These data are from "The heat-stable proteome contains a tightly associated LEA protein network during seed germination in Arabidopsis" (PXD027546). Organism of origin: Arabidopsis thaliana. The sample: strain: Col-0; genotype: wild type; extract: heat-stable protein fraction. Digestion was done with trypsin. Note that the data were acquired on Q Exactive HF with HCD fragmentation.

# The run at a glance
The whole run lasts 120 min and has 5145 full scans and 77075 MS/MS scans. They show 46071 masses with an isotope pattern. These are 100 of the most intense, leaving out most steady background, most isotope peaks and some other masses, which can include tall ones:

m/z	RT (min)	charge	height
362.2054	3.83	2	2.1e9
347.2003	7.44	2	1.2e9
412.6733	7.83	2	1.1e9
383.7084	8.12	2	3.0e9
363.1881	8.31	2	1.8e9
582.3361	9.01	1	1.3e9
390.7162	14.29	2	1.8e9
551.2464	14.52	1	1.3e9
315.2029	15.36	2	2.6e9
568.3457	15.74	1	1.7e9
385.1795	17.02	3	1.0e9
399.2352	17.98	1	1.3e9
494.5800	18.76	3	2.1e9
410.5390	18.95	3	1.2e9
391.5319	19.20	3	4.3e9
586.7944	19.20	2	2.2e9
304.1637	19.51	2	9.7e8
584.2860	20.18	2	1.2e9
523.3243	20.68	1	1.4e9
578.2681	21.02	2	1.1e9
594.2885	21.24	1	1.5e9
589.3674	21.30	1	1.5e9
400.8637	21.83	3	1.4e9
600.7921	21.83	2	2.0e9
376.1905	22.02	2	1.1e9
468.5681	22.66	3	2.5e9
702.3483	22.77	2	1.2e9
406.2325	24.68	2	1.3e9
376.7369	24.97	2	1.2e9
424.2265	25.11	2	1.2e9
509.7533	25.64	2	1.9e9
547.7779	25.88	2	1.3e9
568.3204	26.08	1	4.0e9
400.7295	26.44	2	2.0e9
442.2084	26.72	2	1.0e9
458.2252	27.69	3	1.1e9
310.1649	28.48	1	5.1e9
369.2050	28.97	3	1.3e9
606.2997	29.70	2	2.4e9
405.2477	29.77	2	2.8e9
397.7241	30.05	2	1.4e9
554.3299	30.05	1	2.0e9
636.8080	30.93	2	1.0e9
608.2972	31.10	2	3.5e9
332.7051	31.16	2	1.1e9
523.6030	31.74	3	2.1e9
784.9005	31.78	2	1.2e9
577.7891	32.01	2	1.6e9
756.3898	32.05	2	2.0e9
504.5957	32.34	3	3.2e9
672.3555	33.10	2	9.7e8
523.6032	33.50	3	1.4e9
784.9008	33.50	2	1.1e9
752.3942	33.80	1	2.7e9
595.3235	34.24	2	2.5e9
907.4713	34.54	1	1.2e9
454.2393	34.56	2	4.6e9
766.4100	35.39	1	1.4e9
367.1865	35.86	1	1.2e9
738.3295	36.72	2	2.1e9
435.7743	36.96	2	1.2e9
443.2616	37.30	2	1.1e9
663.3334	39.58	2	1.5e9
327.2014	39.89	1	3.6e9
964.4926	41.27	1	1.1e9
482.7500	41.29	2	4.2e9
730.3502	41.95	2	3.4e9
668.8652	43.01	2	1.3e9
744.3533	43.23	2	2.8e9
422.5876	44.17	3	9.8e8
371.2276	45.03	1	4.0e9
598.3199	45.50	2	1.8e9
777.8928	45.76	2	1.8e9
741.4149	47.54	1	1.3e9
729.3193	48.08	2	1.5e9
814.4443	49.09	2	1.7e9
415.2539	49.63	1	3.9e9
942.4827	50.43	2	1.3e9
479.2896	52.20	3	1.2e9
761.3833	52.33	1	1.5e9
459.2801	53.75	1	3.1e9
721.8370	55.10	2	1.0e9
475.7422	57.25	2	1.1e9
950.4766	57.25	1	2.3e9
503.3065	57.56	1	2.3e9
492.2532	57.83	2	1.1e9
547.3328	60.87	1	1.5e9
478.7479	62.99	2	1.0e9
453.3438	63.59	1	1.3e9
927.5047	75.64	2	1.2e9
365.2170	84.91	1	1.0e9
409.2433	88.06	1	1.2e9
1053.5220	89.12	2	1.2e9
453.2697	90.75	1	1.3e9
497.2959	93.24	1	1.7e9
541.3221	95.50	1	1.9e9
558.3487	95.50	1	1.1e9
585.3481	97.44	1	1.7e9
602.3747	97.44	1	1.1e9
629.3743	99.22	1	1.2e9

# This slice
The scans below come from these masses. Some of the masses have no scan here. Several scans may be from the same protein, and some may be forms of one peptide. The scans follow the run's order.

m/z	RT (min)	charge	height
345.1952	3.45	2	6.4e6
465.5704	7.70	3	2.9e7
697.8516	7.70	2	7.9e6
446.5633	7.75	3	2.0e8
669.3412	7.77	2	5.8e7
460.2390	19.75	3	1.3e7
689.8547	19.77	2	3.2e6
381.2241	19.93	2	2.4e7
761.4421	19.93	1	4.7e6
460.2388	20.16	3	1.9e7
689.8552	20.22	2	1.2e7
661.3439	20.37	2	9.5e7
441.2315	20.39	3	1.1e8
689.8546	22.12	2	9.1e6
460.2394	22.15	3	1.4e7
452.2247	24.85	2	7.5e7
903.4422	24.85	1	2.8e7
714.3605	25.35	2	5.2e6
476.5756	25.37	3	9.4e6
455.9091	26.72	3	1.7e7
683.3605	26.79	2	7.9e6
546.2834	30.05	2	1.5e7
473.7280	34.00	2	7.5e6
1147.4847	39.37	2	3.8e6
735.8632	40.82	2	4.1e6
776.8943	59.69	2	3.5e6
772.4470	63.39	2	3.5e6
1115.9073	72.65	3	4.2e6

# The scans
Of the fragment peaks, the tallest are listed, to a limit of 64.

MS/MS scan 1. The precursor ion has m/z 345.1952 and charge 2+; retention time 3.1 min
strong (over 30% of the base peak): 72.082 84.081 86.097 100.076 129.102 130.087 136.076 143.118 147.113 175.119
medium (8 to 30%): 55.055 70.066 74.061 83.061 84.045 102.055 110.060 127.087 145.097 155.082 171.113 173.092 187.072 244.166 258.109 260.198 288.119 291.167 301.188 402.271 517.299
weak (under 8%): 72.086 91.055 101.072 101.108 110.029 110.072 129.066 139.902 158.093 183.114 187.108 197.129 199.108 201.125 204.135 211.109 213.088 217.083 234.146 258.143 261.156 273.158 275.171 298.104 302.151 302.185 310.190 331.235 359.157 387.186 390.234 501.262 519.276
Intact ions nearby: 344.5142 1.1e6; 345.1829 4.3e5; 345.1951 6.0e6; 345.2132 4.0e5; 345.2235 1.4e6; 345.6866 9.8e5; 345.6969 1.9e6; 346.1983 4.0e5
Best candidate: ATDAAIK (prob. 95%)
Source protein: Uncharacterized protein (AN1_LOCUS19522, A0A654FTE8)
Peak assignments:
  74.061 Imm-T
  84.081 Imm-K-NH3
  86.097 Imm-L/I
  101.108 Imm-K
  129.102 y1-H2O
  130.087 y1-NH3
  145.097 a2
  147.113 y1
  155.082 b2-H2O
  173.092 b2
  258.109 internal DAA
  260.198 y2
  288.119 b3
  331.235 y3
  359.157 b4
  402.271 y4
  517.299 y5

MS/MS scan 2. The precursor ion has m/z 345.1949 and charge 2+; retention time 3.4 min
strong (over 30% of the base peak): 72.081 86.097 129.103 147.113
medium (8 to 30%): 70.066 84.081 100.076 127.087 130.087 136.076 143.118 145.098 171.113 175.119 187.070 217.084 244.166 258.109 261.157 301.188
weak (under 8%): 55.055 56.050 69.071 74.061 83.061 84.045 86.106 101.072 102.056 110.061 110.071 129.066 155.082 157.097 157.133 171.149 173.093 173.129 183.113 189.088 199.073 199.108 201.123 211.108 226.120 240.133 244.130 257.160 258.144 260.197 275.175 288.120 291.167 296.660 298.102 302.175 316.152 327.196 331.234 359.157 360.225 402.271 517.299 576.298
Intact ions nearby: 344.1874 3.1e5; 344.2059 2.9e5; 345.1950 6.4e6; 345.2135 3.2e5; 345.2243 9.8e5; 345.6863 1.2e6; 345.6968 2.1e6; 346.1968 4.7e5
The same precursor as scan 1 and at about the same time. The peaks in common include scan 1's b2, b3, b4, y1, y2, y3, y4 and y5.
Best candidate: ATDAAIK (prob. 98%)
Source protein: Uncharacterized protein (AN1_LOCUS19522, A0A654FTE8)
Peak assignments:
  74.061 Imm-T
  84.081 Imm-K-NH3
  86.097 Imm-L/I
  129.103 y1-H2O
  130.087 y1-NH3
  145.098 a2
  147.113 y1
  155.082 b2-H2O
  173.093 b2
  258.109 internal DAA
  260.197 y2
  288.120 b3
  331.234 y3
  359.157 b4
  402.271 y4
  517.299 y5

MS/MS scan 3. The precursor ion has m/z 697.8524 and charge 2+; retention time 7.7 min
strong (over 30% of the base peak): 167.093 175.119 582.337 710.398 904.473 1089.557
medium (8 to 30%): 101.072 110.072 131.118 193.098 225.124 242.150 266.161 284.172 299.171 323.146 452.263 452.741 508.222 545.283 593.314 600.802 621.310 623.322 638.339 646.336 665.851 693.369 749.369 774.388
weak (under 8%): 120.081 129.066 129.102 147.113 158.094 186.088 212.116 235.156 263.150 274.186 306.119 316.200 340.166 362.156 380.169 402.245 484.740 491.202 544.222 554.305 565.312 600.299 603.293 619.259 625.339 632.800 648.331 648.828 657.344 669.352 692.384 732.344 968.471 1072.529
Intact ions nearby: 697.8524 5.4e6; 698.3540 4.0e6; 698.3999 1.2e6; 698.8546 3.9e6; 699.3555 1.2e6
Best candidate: LQGQH(cam)QPM(ox)QVR (prob. 90%)
Source protein: 2S seed storage protein 1 (AT2S1, P15457)
Peak assignments:
  101.072 Imm-Q
  110.072 Imm-H
  158.094 y1-NH3
  175.119 y1
  225.124 b2-NH3
  242.150 b2
  274.186 y2
  299.171 b3
  380.169 internal GQH(cam)
  402.245 y3
  452.741 y7-CH4SO^2
  484.740 y7^2
  508.222 internal QGQH(cam)
  582.337 y5-CH4SO
  593.314 a5
  603.293 b5-H2O
  621.310 b5
  632.800 y10-NH3^2
  646.336 y5
  665.851 precursor-CH4SO^2
  710.398 y6-CH4SO
  732.344 b6-NH3
  749.369 b6
  774.388 y6
  904.473 y7-CH4SO
  968.471 y7
  1089.557 y9-CH4SO

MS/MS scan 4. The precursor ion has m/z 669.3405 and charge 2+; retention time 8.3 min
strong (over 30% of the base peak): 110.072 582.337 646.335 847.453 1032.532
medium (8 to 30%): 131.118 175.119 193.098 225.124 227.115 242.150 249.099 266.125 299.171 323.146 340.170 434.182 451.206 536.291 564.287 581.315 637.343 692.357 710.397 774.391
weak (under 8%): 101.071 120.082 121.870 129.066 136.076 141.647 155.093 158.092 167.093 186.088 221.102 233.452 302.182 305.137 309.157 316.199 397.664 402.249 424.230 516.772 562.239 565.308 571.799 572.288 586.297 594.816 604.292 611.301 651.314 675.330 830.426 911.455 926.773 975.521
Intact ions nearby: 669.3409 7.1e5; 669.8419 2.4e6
Against scan 3, this peptide measures about 57.02 Da lighter. Shared peaks include that scan's b2, b3, y1, y3, y5 and y6. Moved by the same mass: that scan's b5 to 564.287, b6 to 692.357, y7 to 911.455.
Best candidate: LQGQHQPM(ox)QVR (prob. 98%)
Source protein: 2S seed storage protein 1 (AT2S1, P15457)
Peak assignments:
  101.071 Imm-Q
  110.072 Imm-H
  158.092 y1-NH3
  175.119 y1
  225.124 b2-NH3
  242.150 b2
  299.171 b3
  323.146 internal GQH
  402.249 y3
  451.206 internal QGQH
  536.291 a5
  564.287 b5
  582.337 y5-CH4SO
  604.292 y10-NH3^2
  637.343 precursor-CH4SO^2
  646.335 y5
  675.330 b6-NH3
  692.357 b6
  710.397 y6-CH4SO
  774.391 y6
  847.453 y7-CH4SO
  911.455 y7
  1032.532 y9-CH4SO

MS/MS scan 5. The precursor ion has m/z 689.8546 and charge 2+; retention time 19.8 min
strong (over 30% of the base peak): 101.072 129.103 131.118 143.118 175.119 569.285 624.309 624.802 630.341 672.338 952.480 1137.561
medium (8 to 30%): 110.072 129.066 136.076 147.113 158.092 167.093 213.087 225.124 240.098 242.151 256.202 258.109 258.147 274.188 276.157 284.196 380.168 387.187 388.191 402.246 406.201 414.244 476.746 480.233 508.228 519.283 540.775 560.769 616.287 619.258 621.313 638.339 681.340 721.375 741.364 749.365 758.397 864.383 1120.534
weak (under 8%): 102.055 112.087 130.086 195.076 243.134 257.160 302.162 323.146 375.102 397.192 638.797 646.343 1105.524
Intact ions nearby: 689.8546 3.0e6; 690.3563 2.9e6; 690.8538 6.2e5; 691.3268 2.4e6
Relative to scan 3, this peptide measures about 16.00 Da lighter. Shared peaks include that scan's b2, b5, b6, y1, y2 and y3. Shifted by that mass, divided by the ion's charge: that scan's y5 to 630.341, y6 to 758.397, y7 to 952.480, y7^2 to 476.746.
Best candidate: LQGQH(cam)QPMQVR (prob. 90%)
Source protein: 2S seed storage protein 1 (AT2S1, P15457)
Peak assignments:
  101.072 Imm-Q
  110.072 Imm-H
  112.087 Imm-R-NH3
  158.092 y1-NH3
  175.119 y1
  225.124 b2-NH3
  242.151 b2
  257.160 y2-NH3
  274.188 y2
  323.146 internal QH(cam)
  380.168 internal GQH(cam)
  402.246 y3
  476.746 y7^2
  480.233 b8-H2O^2
  508.228 internal QGQH(cam)
  540.775 y8^2
  560.769 y9-NH3^2
  569.285 y9^2
  621.313 b5
  624.802 y10-NH3^2
  630.341 y5
  681.340 precursor-NH3^2
  721.375 a6
  749.365 b6
  758.397 y6
  952.480 y7
  1105.524 b9
  1120.534 y9-NH3
  1137.561 y9

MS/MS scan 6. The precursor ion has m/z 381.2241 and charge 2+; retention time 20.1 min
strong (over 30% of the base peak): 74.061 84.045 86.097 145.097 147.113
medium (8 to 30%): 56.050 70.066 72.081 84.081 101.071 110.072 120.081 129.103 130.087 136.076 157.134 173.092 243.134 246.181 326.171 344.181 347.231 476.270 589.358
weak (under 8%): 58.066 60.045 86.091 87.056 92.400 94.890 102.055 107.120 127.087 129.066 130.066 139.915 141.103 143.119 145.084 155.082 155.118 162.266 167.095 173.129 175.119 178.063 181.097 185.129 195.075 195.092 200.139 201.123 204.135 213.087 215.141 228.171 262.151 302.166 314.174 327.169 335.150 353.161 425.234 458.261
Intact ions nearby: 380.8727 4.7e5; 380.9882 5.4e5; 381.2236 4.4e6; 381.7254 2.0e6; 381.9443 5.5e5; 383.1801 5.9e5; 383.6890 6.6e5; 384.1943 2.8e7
Best candidate: TAIETVK (prob. 98%)
Source protein: Ubiquitin receptor RAD23d (RAD23D, Q84L30)
Peak assignments:
  72.081 Imm-V
  74.061 a1
  84.045 Imm-E-H2O
  84.081 Imm-K-NH3
  86.097 Imm-L/I
  102.055 Imm-E
  129.103 y1-H2O
  130.087 y1-NH3
  145.097 a2
  147.113 y1
  155.082 b2-H2O
  157.134 internal AI-CO
  173.092 b2
  173.129 internal TV-CO
  185.129 internal AI
  201.123 internal TV
  215.141 internal IE-CO
  228.171 y2-H2O
  243.134 internal IE
  246.181 y2
  314.174 internal AIE
  326.171 internal IET-H2O
  344.181 internal IET
  347.231 y3
  458.261 y4-H2O
  476.270 y4
  589.358 y5

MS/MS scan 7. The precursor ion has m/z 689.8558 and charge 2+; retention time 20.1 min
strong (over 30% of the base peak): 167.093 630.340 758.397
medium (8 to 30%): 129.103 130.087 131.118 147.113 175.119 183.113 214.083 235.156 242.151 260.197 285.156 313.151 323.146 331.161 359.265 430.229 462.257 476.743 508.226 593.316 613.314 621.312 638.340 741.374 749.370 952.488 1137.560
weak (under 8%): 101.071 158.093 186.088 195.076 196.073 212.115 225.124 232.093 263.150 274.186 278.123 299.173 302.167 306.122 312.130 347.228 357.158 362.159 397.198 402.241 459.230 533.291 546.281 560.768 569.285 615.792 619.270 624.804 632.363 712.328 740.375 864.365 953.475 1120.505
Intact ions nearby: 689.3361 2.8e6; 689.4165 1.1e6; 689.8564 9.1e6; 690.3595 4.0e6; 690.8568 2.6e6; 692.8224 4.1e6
Same precursor as scan 5 and at about the same time. Recurring here: that scan's y1, y2, y5, y6, y7, y7^2, y9 and y9^2.
Best candidate: LQGQH(cam)QPMQVR (prob. 90%)
Source protein: 2S seed storage protein 1 (AT2S1, P15457)
Peak assignments:
  101.071 Imm-Q
  158.093 y1-NH3
  175.119 y1
  186.088 internal QG
  225.124 b2-NH3
  242.151 b2
  274.186 y2
  299.173 b3
  323.146 internal QH(cam)
  357.158 internal QPM
  476.743 y7^2
  508.226 internal QGQH(cam)
  533.291 y4
  560.768 y9-NH3^2
  569.285 y9^2
  593.316 a5
  613.314 y5-NH3
  621.312 b5
  624.804 y10-NH3^2
  630.340 y5
  741.374 y6-NH3
  749.370 b6
  758.397 y6
  952.488 y7
  1137.560 y9

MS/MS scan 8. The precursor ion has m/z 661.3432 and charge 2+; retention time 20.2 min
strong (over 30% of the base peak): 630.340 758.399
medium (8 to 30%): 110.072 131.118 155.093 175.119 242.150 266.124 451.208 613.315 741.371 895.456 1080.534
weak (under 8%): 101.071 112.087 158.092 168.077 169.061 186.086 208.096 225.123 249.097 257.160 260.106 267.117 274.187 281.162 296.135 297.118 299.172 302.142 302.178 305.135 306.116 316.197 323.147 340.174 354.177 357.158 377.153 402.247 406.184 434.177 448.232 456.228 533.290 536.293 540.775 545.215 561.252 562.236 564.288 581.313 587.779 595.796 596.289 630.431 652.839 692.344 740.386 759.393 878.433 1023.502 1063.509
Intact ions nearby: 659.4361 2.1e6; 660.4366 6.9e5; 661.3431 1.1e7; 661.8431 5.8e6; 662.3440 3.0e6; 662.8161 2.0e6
Against scan 4, this peptide measures about 15.99 Da lighter. Shared peaks include scan 4's b2, b3, b5, b6, y1 and y3. Moved by the same mass: scan 4's y5 to 630.340, y6 to 758.399, y7 to 895.456.
Best candidate: LQGQHQPMQVR (prob. 99%)
Source protein: 2S seed storage protein 1 (AT2S1, P15457)
Peak assignments:
  101.071 Imm-Q
  110.072 Imm-H
  112.087 Imm-R-NH3
  158.092 y1-NH3
  175.119 y1
  186.086 internal QG
  225.123 b2-NH3
  242.150 b2
  257.160 y2-NH3
  260.106 internal MQ
  266.124 internal QH
  274.187 y2
  281.162 b3-H2O
  299.172 b3
  323.147 internal GQH
  357.158 internal QPM
  402.247 y3
  448.232 y7^2
  451.208 internal QGQH
  456.228 internal PMQV
  533.290 y4
  536.293 a5
  540.775 y9^2
  564.288 b5
  596.289 y10-NH3^2
  613.315 y5-NH3
  630.340 y5
  692.344 b6
  741.371 y6-NH3
  758.399 y6
  878.433 y7-NH3
  895.456 y7
  1063.509 y9-NH3
  1080.534 y9

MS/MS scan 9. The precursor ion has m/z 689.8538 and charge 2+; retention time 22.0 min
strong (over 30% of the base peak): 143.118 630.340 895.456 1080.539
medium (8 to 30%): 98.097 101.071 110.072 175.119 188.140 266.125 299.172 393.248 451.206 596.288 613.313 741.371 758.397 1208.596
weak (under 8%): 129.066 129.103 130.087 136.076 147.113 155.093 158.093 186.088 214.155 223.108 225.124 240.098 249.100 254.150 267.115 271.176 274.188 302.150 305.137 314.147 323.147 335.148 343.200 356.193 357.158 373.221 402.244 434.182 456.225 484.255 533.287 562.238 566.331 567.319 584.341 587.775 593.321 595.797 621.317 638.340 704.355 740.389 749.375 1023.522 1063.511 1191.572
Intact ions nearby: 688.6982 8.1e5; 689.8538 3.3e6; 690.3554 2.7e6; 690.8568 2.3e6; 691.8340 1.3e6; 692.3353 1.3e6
The same precursor as scan 5, but 2 min later. A modification may sit on another residue here, which would move the fragments between the two sites. Shared peaks include that scan's b5, b6, y1, y2, y3, y5 and y6.
Best candidate: (cam)-LQGQHQPMQVR (prob. 90%)
Source protein: 2S seed storage protein 1 (AT2S1, P15457)
Peak assignments:
  101.071 Imm-Q
  110.072 Imm-H
  143.118 a1
  158.093 y1-NH3
  175.119 y1
  186.088 internal QG
  266.125 internal QH
  271.176 a2
  274.188 y2
  299.172 b2
  302.150 b5-H2O^2
  314.147 internal QGQ
  323.147 internal GQH
  356.193 b3
  357.158 internal QPM
  402.244 y3
  451.206 internal QGQH
  456.225 internal PMQV
  484.255 b4
  533.287 y4
  596.288 y10-NH3^2
  613.313 y5-NH3
  621.317 b5
  630.340 y5
  741.371 y6-NH3
  749.375 b6
  758.397 y6
  895.456 y7
  1023.522 y8
  1063.511 y9-NH3
  1080.539 y9
  1191.572 y10-NH3
  1208.596 y10

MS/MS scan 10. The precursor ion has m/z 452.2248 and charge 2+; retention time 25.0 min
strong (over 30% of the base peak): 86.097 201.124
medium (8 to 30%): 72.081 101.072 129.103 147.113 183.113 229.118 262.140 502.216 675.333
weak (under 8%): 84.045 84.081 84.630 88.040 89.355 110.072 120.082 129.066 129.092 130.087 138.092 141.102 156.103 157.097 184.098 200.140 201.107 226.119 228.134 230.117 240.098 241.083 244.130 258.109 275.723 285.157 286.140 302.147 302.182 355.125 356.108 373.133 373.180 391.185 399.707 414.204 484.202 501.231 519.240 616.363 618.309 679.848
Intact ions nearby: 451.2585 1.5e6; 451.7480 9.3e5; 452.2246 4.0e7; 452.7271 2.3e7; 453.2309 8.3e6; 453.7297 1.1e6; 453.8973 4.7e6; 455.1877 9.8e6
Best candidate: DLGVQEDK (prob. 95%)
Source protein: Non-specific lipid transfer protein GPI-anchored 1 (LTPG1, Q9C7F7)
Peak assignments:
  72.081 Imm-V
  84.045 Imm-E-H2O
  84.081 Imm-K-NH3
  86.097 Imm-L/I
  88.040 a1
  101.072 Imm-Q
  129.103 y1-H2O
  130.087 y1-NH3
  147.113 y1
  157.097 internal GV
  200.140 internal VQ-CO
  201.124 a2
  228.134 internal VQ
  229.118 b2
  240.098 internal QE-H2O
  244.130 y2-H2O
  258.109 internal QE
  262.140 y2
  285.157 internal GVQ
  286.140 b3
  391.185 y3
  501.231 y4-H2O
  502.216 y4-NH3
  519.240 y4
  618.309 y5
  675.333 y6

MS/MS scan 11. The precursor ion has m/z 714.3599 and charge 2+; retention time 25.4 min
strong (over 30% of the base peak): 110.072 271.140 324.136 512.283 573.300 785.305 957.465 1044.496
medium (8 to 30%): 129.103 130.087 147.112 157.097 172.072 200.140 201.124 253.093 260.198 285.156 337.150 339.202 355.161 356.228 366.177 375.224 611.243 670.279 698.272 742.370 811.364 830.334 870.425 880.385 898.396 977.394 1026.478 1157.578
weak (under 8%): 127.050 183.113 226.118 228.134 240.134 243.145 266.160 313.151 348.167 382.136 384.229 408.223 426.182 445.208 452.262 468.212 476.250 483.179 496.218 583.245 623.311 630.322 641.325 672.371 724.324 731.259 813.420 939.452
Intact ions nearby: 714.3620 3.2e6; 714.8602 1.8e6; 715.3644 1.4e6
Best candidate: VGNLSSGATEHDIK (prob. 99%)
Source protein: Binding partner of ACD11 1 (BPA1, Q9LFD5)
Peak assignments:
  110.072 Imm-H
  129.103 a2
  130.087 y1-NH3
  147.112 y1
  157.097 b2
  172.072 internal GN
  183.113 internal LS-H2O
  200.140 internal NL-CO
  201.124 internal LS
  228.134 internal NL
  243.145 a3
  253.093 internal HD
  260.198 y2
  271.140 b3
  285.156 internal GNL
  356.228 a4
  366.177 internal HDI
  375.224 y3
  382.136 internal EHD
  384.229 b4
  512.283 y4
  623.311 y5-H2O
  641.325 y5
  742.370 y6
  870.425 y8
  939.452 y9-H2O
  957.465 y9
  1026.478 y10-H2O
  1044.496 y10
  1157.578 y11

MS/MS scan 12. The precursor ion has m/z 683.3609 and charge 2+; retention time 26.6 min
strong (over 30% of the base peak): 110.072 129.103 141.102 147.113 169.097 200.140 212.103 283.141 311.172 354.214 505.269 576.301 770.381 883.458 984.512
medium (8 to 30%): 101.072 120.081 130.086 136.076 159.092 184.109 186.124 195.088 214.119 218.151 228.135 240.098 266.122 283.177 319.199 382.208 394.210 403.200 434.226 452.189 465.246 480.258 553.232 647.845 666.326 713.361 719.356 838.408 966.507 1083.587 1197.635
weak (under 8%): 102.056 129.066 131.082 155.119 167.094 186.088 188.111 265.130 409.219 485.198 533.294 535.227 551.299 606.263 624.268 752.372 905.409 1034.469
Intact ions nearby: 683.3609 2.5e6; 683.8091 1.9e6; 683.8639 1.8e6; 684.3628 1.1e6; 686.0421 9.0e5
Best candidate: APNVTLGHAADTAK (prob. 99%)
Source protein: Uncharacterized protein (AN1_LOCUS19522, A0A654FTE8)
Peak assignments:
  110.072 Imm-H
  129.103 y1-H2O
  130.086 y1-NH3
  141.102 a2
  147.113 y1
  167.094 internal GH-CO
  169.097 b2
  184.109 internal PN-CO
  186.124 internal NV-CO
  195.088 internal GH
  200.140 y2-H2O
  212.103 internal PN
  214.119 internal NV
  218.151 y2
  265.130 b3-H2O
  283.141 b3
  311.172 internal PNV
  319.199 y3
  354.214 a4
  382.208 b4
  409.219 internal TLGH
  434.226 y4
  465.246 b5-H2O
  505.269 y5
  533.294 y11-H2O^2
  576.301 y6
  647.845 y13^2
  713.361 y7
  752.372 y8-H2O
  770.381 y8
  883.458 y9
  966.507 y10-H2O
  984.512 y10
  1083.587 y11
  1197.635 y12

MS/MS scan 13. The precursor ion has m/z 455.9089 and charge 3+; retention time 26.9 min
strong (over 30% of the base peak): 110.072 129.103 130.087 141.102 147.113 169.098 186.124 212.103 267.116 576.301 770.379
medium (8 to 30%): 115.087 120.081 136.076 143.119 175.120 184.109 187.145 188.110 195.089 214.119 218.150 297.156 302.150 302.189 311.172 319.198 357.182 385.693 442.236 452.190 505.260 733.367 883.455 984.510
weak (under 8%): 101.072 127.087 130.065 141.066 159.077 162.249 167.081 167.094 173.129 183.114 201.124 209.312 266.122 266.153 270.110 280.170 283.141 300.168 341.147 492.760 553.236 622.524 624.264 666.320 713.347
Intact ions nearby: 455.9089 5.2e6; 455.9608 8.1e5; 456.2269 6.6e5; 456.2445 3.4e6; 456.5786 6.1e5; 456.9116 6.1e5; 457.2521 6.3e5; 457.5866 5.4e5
Same neutral mass as scan 12, at another charge and at about the same time. The peaks in common include scan 12's y1, y2, y3, y5, y6, y8, y9 and y10.
Best candidate: APNVTLGHAADTAK (prob. 99%)
Source protein: Uncharacterized protein (AN1_LOCUS19522, A0A654FTE8)
Peak assignments:
  110.072 Imm-H
  129.103 y1-H2O
  130.087 y1-NH3
  141.102 a2
  147.113 y1
  167.094 internal GH-CO
  169.098 b2
  184.109 internal PN-CO
  186.124 internal NV-CO
  195.089 internal GH
  201.124 y2-NH3
  212.103 internal PN
  214.119 internal NV
  218.150 y2
  283.141 b3
  311.172 internal PNV
  319.198 y3
  357.182 y7^2
  385.693 y8^2
  442.236 y9^2
  492.760 y10^2
  505.260 y5
  576.301 y6
  770.379 y8
  883.455 y9
  984.510 y10

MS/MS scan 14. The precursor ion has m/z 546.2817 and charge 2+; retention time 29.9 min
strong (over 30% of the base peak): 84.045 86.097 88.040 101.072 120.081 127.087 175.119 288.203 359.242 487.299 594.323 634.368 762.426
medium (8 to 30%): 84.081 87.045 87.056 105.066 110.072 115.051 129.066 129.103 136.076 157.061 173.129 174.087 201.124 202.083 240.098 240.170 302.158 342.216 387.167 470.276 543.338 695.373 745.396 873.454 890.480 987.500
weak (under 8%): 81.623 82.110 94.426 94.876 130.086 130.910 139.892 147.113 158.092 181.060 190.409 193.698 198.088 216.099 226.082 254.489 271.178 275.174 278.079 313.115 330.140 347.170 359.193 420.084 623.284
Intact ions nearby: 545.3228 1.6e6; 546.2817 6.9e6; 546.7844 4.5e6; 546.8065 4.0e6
Best candidate: NSQQFQALR (prob. 99%)
Source protein: Ubiquitin receptor RAD23d (RAD23D, Q84L30) (or a close relative)
Peak assignments:
  84.045 Imm-Q-NH3
  86.097 Imm-L/I
  87.056 a1
  101.072 Imm-Q
  120.081 Imm-F
  158.092 y1-NH3
  174.087 a2
  175.119 y1
  198.088 internal SQ-H2O
  202.083 b2
  216.099 internal SQ
  271.178 y2-NH3
  288.203 y2
  313.115 b3-NH3
  330.140 b3
  342.216 y3-NH3
  347.170 internal FQA
  359.242 y3
  470.276 y4-NH3
  487.299 y4
  634.368 y5
  745.396 y6-NH3
  762.426 y6
  873.454 y7-NH3
  890.480 y7

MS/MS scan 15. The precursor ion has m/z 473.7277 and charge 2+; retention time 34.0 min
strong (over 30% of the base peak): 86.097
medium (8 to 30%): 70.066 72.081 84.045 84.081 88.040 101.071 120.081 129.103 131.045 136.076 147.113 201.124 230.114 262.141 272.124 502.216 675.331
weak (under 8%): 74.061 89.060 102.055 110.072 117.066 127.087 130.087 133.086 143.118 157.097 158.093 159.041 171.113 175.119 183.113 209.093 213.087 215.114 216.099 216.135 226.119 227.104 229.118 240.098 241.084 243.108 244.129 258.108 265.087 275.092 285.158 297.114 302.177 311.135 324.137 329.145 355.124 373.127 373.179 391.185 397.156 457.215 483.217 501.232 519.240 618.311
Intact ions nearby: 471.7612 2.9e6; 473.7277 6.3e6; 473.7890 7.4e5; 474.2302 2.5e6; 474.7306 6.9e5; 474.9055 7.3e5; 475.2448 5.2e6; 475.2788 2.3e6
Against scan 10, the neutral mass is about 43.01 Da heavier. Shared peaks include scan 10's y1, y2, y3, y4, y5 and y6. Shifted by that mass: scan 10's b2 to 272.124, b3 to 329.145.
Best candidate: (carb)-DLGVQEDK (prob. 90%)
Source protein: Non-specific lipid transfer protein GPI-anchored 1 (LTPG1, Q9C7F7)
Peak assignments:
  72.081 Imm-V
  84.045 Imm-E-H2O
  84.081 Imm-K-NH3
  86.097 Imm-L/I
  88.040 Imm-D
  101.071 Imm-Q
  102.055 Imm-E
  129.103 y1-H2O
  130.087 y1-NH3
  131.045 a1
  143.118 internal LG-CO
  147.113 y1
  157.097 internal GV
  159.041 b1
  171.113 internal LG
  230.114 internal QE-CO
  240.098 internal QE-H2O
  244.129 a2
  258.108 internal QE
  262.141 y2
  272.124 b2
  285.158 internal GVQ
  311.135 b3-H2O
  329.145 b3
  373.179 y3-H2O
  391.185 y3
  501.232 y4-H2O
  502.216 y4-NH3
  519.240 y4
  618.311 y5
  675.331 y6

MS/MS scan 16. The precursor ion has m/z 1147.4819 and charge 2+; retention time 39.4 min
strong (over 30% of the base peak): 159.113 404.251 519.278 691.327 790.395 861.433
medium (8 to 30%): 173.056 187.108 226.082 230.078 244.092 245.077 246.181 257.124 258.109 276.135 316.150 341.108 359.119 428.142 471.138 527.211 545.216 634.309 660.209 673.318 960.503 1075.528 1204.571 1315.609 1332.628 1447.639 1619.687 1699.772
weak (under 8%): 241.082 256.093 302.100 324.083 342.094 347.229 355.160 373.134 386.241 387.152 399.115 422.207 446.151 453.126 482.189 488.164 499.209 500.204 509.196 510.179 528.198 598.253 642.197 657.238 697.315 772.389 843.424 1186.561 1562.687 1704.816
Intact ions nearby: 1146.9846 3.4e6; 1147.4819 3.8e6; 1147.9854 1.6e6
Best candidate: SVENDEGDDQEDVAVGDDGTVK via the M+1 peak (prob. 99%)
Source protein: Uncharacterized protein (AN1_LOCUS19522, A0A654FTE8)
Peak assignments:
  159.113 a2
  173.056 internal GD
  187.108 b2
  226.082 internal EN-H2O
  230.078 internal ND
  244.092 internal EN
  245.077 internal DE
  246.181 y2
  258.109 internal QE
  302.100 internal DEG
  316.150 b3
  341.108 internal END-H2O
  347.229 y3
  359.119 internal END
  373.134 internal DQE
  386.241 y4-H2O
  387.152 internal VGDD
  404.251 y4
  488.164 internal ENDE
  519.278 y5
  527.211 b5-H2O
  528.198 b5-NH3
  545.216 b5
  634.309 y6
  657.238 b6-NH3
  673.318 y7-H2O
  691.327 y7
  772.389 y8-H2O
  790.395 y8
  843.424 y9-H2O
  861.433 y9
  960.503 y10
  1075.528 y11
  1186.561 y12-H2O
  1204.571 y12
  1315.609 y13-NH3
  1332.628 y13
  1562.687 y15

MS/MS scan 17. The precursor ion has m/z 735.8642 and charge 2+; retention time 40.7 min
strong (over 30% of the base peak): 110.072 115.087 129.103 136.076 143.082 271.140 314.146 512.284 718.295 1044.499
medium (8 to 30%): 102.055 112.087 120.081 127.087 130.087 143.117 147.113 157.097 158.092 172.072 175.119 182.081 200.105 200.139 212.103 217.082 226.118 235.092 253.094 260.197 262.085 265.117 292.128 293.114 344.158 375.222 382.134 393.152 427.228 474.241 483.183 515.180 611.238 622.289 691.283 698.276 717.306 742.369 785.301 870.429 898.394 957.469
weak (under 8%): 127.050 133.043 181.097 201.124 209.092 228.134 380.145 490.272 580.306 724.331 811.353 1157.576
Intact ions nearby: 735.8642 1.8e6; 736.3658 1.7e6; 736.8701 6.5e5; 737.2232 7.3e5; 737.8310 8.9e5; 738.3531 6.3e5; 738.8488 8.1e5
Against scan 11, this peptide measures about 43.01 Da heavier. Shared peaks include that scan's y2, y3, y4, y6, y8, y9, y10 and y11. Shifted by that mass: that scan's b2 to 200.105, b3 to 314.146, b4 to 427.228.
Best candidate: (carb)-VGNLSSGATEHDIK (prob. 85%)
Source protein: Binding partner of ACD11 1 (BPA1, Q9LFD5)
Peak assignments:
  102.055 Imm-E
  110.072 Imm-H
  115.087 a1
  129.103 y1-H2O
  130.087 y1-NH3
  143.082 b1
  147.113 y1
  200.105 b2
  260.197 y2
  314.146 b3
  375.222 y3
  382.134 internal EHD
  427.228 b4
  483.183 internal TEHD
  512.284 y4
  742.369 y6
  870.429 y8
  957.469 y9
  1044.499 y10
  1157.576 y11

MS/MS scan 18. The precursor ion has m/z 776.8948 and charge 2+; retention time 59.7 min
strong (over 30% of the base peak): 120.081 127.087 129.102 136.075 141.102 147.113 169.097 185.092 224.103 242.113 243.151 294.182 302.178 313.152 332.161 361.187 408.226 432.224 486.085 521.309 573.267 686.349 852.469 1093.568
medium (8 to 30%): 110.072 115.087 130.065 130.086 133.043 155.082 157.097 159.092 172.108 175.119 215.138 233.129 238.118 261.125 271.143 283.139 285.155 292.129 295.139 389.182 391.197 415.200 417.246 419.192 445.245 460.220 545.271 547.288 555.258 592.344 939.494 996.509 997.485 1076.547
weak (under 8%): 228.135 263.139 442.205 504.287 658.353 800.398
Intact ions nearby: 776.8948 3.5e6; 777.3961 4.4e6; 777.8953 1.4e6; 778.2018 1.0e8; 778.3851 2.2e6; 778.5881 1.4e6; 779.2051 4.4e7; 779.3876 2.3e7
Best candidate: APSGFPGSPYAINFK (prob. 99%)
Source protein: Patched family protein (ATNPC1-2, F4JTN1)
Peak assignments:
  120.081 Imm-F
  127.087 internal PG-CO
  129.102 y1-H2O
  130.086 y1-NH3
  136.075 Imm-Y
  141.102 a2
  147.113 y1
  155.082 internal PG
  157.097 internal PS-CO
  169.097 b2
  185.092 internal PS
  224.103 internal PSG-H2O
  228.135 a3
  233.129 internal PY-CO
  238.118 b3-H2O
  242.113 internal PSG
  261.125 internal PY
  285.155 a4
  292.129 internal SGF
  294.182 y2
  295.139 b4-H2O
  313.152 b4
  332.161 internal PYA
  389.182 internal PSGF
  391.197 y3-NH3
  408.226 y3
  419.192 internal SPYA
  432.224 a5
  442.205 b5-H2O
  445.245 internal PYAI
  460.220 b5
  504.287 y4-NH3
  521.309 y4
  547.288 y10^2
  573.267 internal PGSPYA
  592.344 y5
  852.469 y7
  939.494 y8
  996.509 y9
  1076.547 y10-NH3
  1093.568 y10

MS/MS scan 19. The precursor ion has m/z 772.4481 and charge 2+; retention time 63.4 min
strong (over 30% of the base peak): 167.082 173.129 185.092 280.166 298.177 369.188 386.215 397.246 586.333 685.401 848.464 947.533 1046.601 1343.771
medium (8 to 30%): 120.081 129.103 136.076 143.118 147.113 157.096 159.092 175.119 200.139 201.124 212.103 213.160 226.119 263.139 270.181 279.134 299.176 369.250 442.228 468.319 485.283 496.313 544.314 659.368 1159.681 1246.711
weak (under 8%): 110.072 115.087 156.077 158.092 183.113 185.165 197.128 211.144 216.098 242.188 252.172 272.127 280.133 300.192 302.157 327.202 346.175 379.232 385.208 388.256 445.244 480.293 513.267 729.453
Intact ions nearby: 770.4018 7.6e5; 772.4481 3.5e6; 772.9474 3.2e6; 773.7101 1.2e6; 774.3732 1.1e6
Best candidate: TVPSIVVYVTVPNR (prob. 99%)
Source protein: Protein CutA, chloroplastic (CUTA, P93009)
Peak assignments:
  136.076 Imm-Y
  157.096 internal PS-CO
  158.092 y1-NH3
  167.082 internal PS-H2O
  173.129 a2
  175.119 y1
  183.113 b2-H2O
  185.092 internal PS
  185.165 internal IV-CO
  197.128 internal VP
  201.124 b2
  212.103 internal PN
  213.160 internal IV
  263.139 internal VY
  270.181 a3
  280.166 b3-H2O
  298.177 b3
  300.192 internal SIV
  369.188 y3-NH3
  385.208 b4
  386.215 y3
  397.246 internal VPSI
  485.283 y4
  496.313 internal PSIVV
  586.333 y5
  685.401 y6
  848.464 y7
  947.533 y8
  1046.601 y9
  1159.681 y10
  1246.711 y11
  1343.771 y12

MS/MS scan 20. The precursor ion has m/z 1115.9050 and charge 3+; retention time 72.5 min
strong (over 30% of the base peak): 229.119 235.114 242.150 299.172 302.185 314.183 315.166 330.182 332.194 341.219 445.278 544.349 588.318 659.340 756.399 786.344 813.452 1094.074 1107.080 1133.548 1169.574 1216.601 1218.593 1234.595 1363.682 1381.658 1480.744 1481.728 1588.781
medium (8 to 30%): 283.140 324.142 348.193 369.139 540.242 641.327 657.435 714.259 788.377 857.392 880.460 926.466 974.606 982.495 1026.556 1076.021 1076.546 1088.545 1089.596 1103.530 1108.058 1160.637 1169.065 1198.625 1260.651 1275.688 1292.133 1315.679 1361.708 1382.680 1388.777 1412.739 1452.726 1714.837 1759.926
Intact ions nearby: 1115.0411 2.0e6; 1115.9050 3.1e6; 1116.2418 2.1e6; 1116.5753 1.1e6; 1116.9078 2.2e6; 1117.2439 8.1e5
Best candidate: no reliable match

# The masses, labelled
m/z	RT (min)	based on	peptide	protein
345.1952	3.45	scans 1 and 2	ATDAAIK	Uncharacterized protein (A0A654FTE8)
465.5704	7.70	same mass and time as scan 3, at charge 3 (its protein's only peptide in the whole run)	LQGQH(cam)QPM(ox)QVR	AT2S1 (rests on one peptide)
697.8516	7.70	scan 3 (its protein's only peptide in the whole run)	LQGQH(cam)QPM(ox)QVR	AT2S1 (rests on one peptide)
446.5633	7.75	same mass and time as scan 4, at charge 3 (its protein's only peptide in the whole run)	LQGQHQPM(ox)QVR	AT2S1 (rests on one peptide)
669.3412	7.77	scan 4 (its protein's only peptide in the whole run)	LQGQHQPM(ox)QVR	AT2S1 (rests on one peptide)
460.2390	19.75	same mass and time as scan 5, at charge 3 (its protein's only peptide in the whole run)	LQGQH(cam)QPMQVR	AT2S1 (rests on one peptide)
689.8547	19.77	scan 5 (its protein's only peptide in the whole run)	LQGQH(cam)QPMQVR	AT2S1 (rests on one peptide)
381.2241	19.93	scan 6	TAIETVK	RAD23D
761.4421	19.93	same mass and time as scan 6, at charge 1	TAIETVK	RAD23D
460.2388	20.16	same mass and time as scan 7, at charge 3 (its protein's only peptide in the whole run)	LQGQH(cam)QPMQVR	AT2S1 (rests on one peptide)
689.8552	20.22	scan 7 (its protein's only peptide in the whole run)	LQGQH(cam)QPMQVR	AT2S1 (rests on one peptide)
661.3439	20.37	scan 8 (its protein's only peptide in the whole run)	LQGQHQPMQVR	AT2S1 (rests on one peptide)
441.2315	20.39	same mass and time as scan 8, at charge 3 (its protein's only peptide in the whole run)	LQGQHQPMQVR	AT2S1 (rests on one peptide)
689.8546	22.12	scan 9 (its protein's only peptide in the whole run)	(cam)-LQGQHQPMQVR	AT2S1 (rests on one peptide)
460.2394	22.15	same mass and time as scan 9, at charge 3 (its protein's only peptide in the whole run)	(cam)-LQGQHQPMQVR	AT2S1 (rests on one peptide)
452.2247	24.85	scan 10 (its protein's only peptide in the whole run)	DLGVQEDK	LTPG1 (rests on one peptide)
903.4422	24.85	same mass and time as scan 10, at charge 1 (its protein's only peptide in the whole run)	DLGVQEDK	LTPG1 (rests on one peptide)
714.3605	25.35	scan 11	VGNLSSGATEHDIK	BPA1
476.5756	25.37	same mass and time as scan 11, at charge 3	VGNLSSGATEHDIK	BPA1
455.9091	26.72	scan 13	APNVTLGHAADTAK	Uncharacterized protein (A0A654FTE8)
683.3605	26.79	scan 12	APNVTLGHAADTAK	Uncharacterized protein (A0A654FTE8)
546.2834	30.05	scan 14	NSQQFQALR	RAD23D (or a close relative)
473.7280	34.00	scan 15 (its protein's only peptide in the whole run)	(carb)-DLGVQEDK	LTPG1 (rests on one peptide)
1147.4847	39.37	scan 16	SVENDEGDDQEDVAVGDDGTVK via the M+1 peak	Uncharacterized protein (A0A654FTE8)
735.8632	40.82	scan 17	(carb)-VGNLSSGATEHDIK	BPA1
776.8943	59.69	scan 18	APSGFPGSPYAINFK	ATNPC1-2
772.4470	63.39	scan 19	TVPSIVVYVTVPNR	CUTA
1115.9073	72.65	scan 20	not assigned	-

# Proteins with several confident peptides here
- Scans 1, 2, 12, 13 and 16: 3 peptides of Uncharacterized protein (AN1_LOCUS19522, A0A654FTE8). These scans cover residues 67-80, 86-92 and 102-123 of its 130 residues.
- Scans 6 and 14: 2 peptides of Ubiquitin receptor RAD23d (RAD23D, Q84L30). These scans cover residues 28-34 and 258-266 of its 378 residues. 1 of the peptides could also come from a close relative.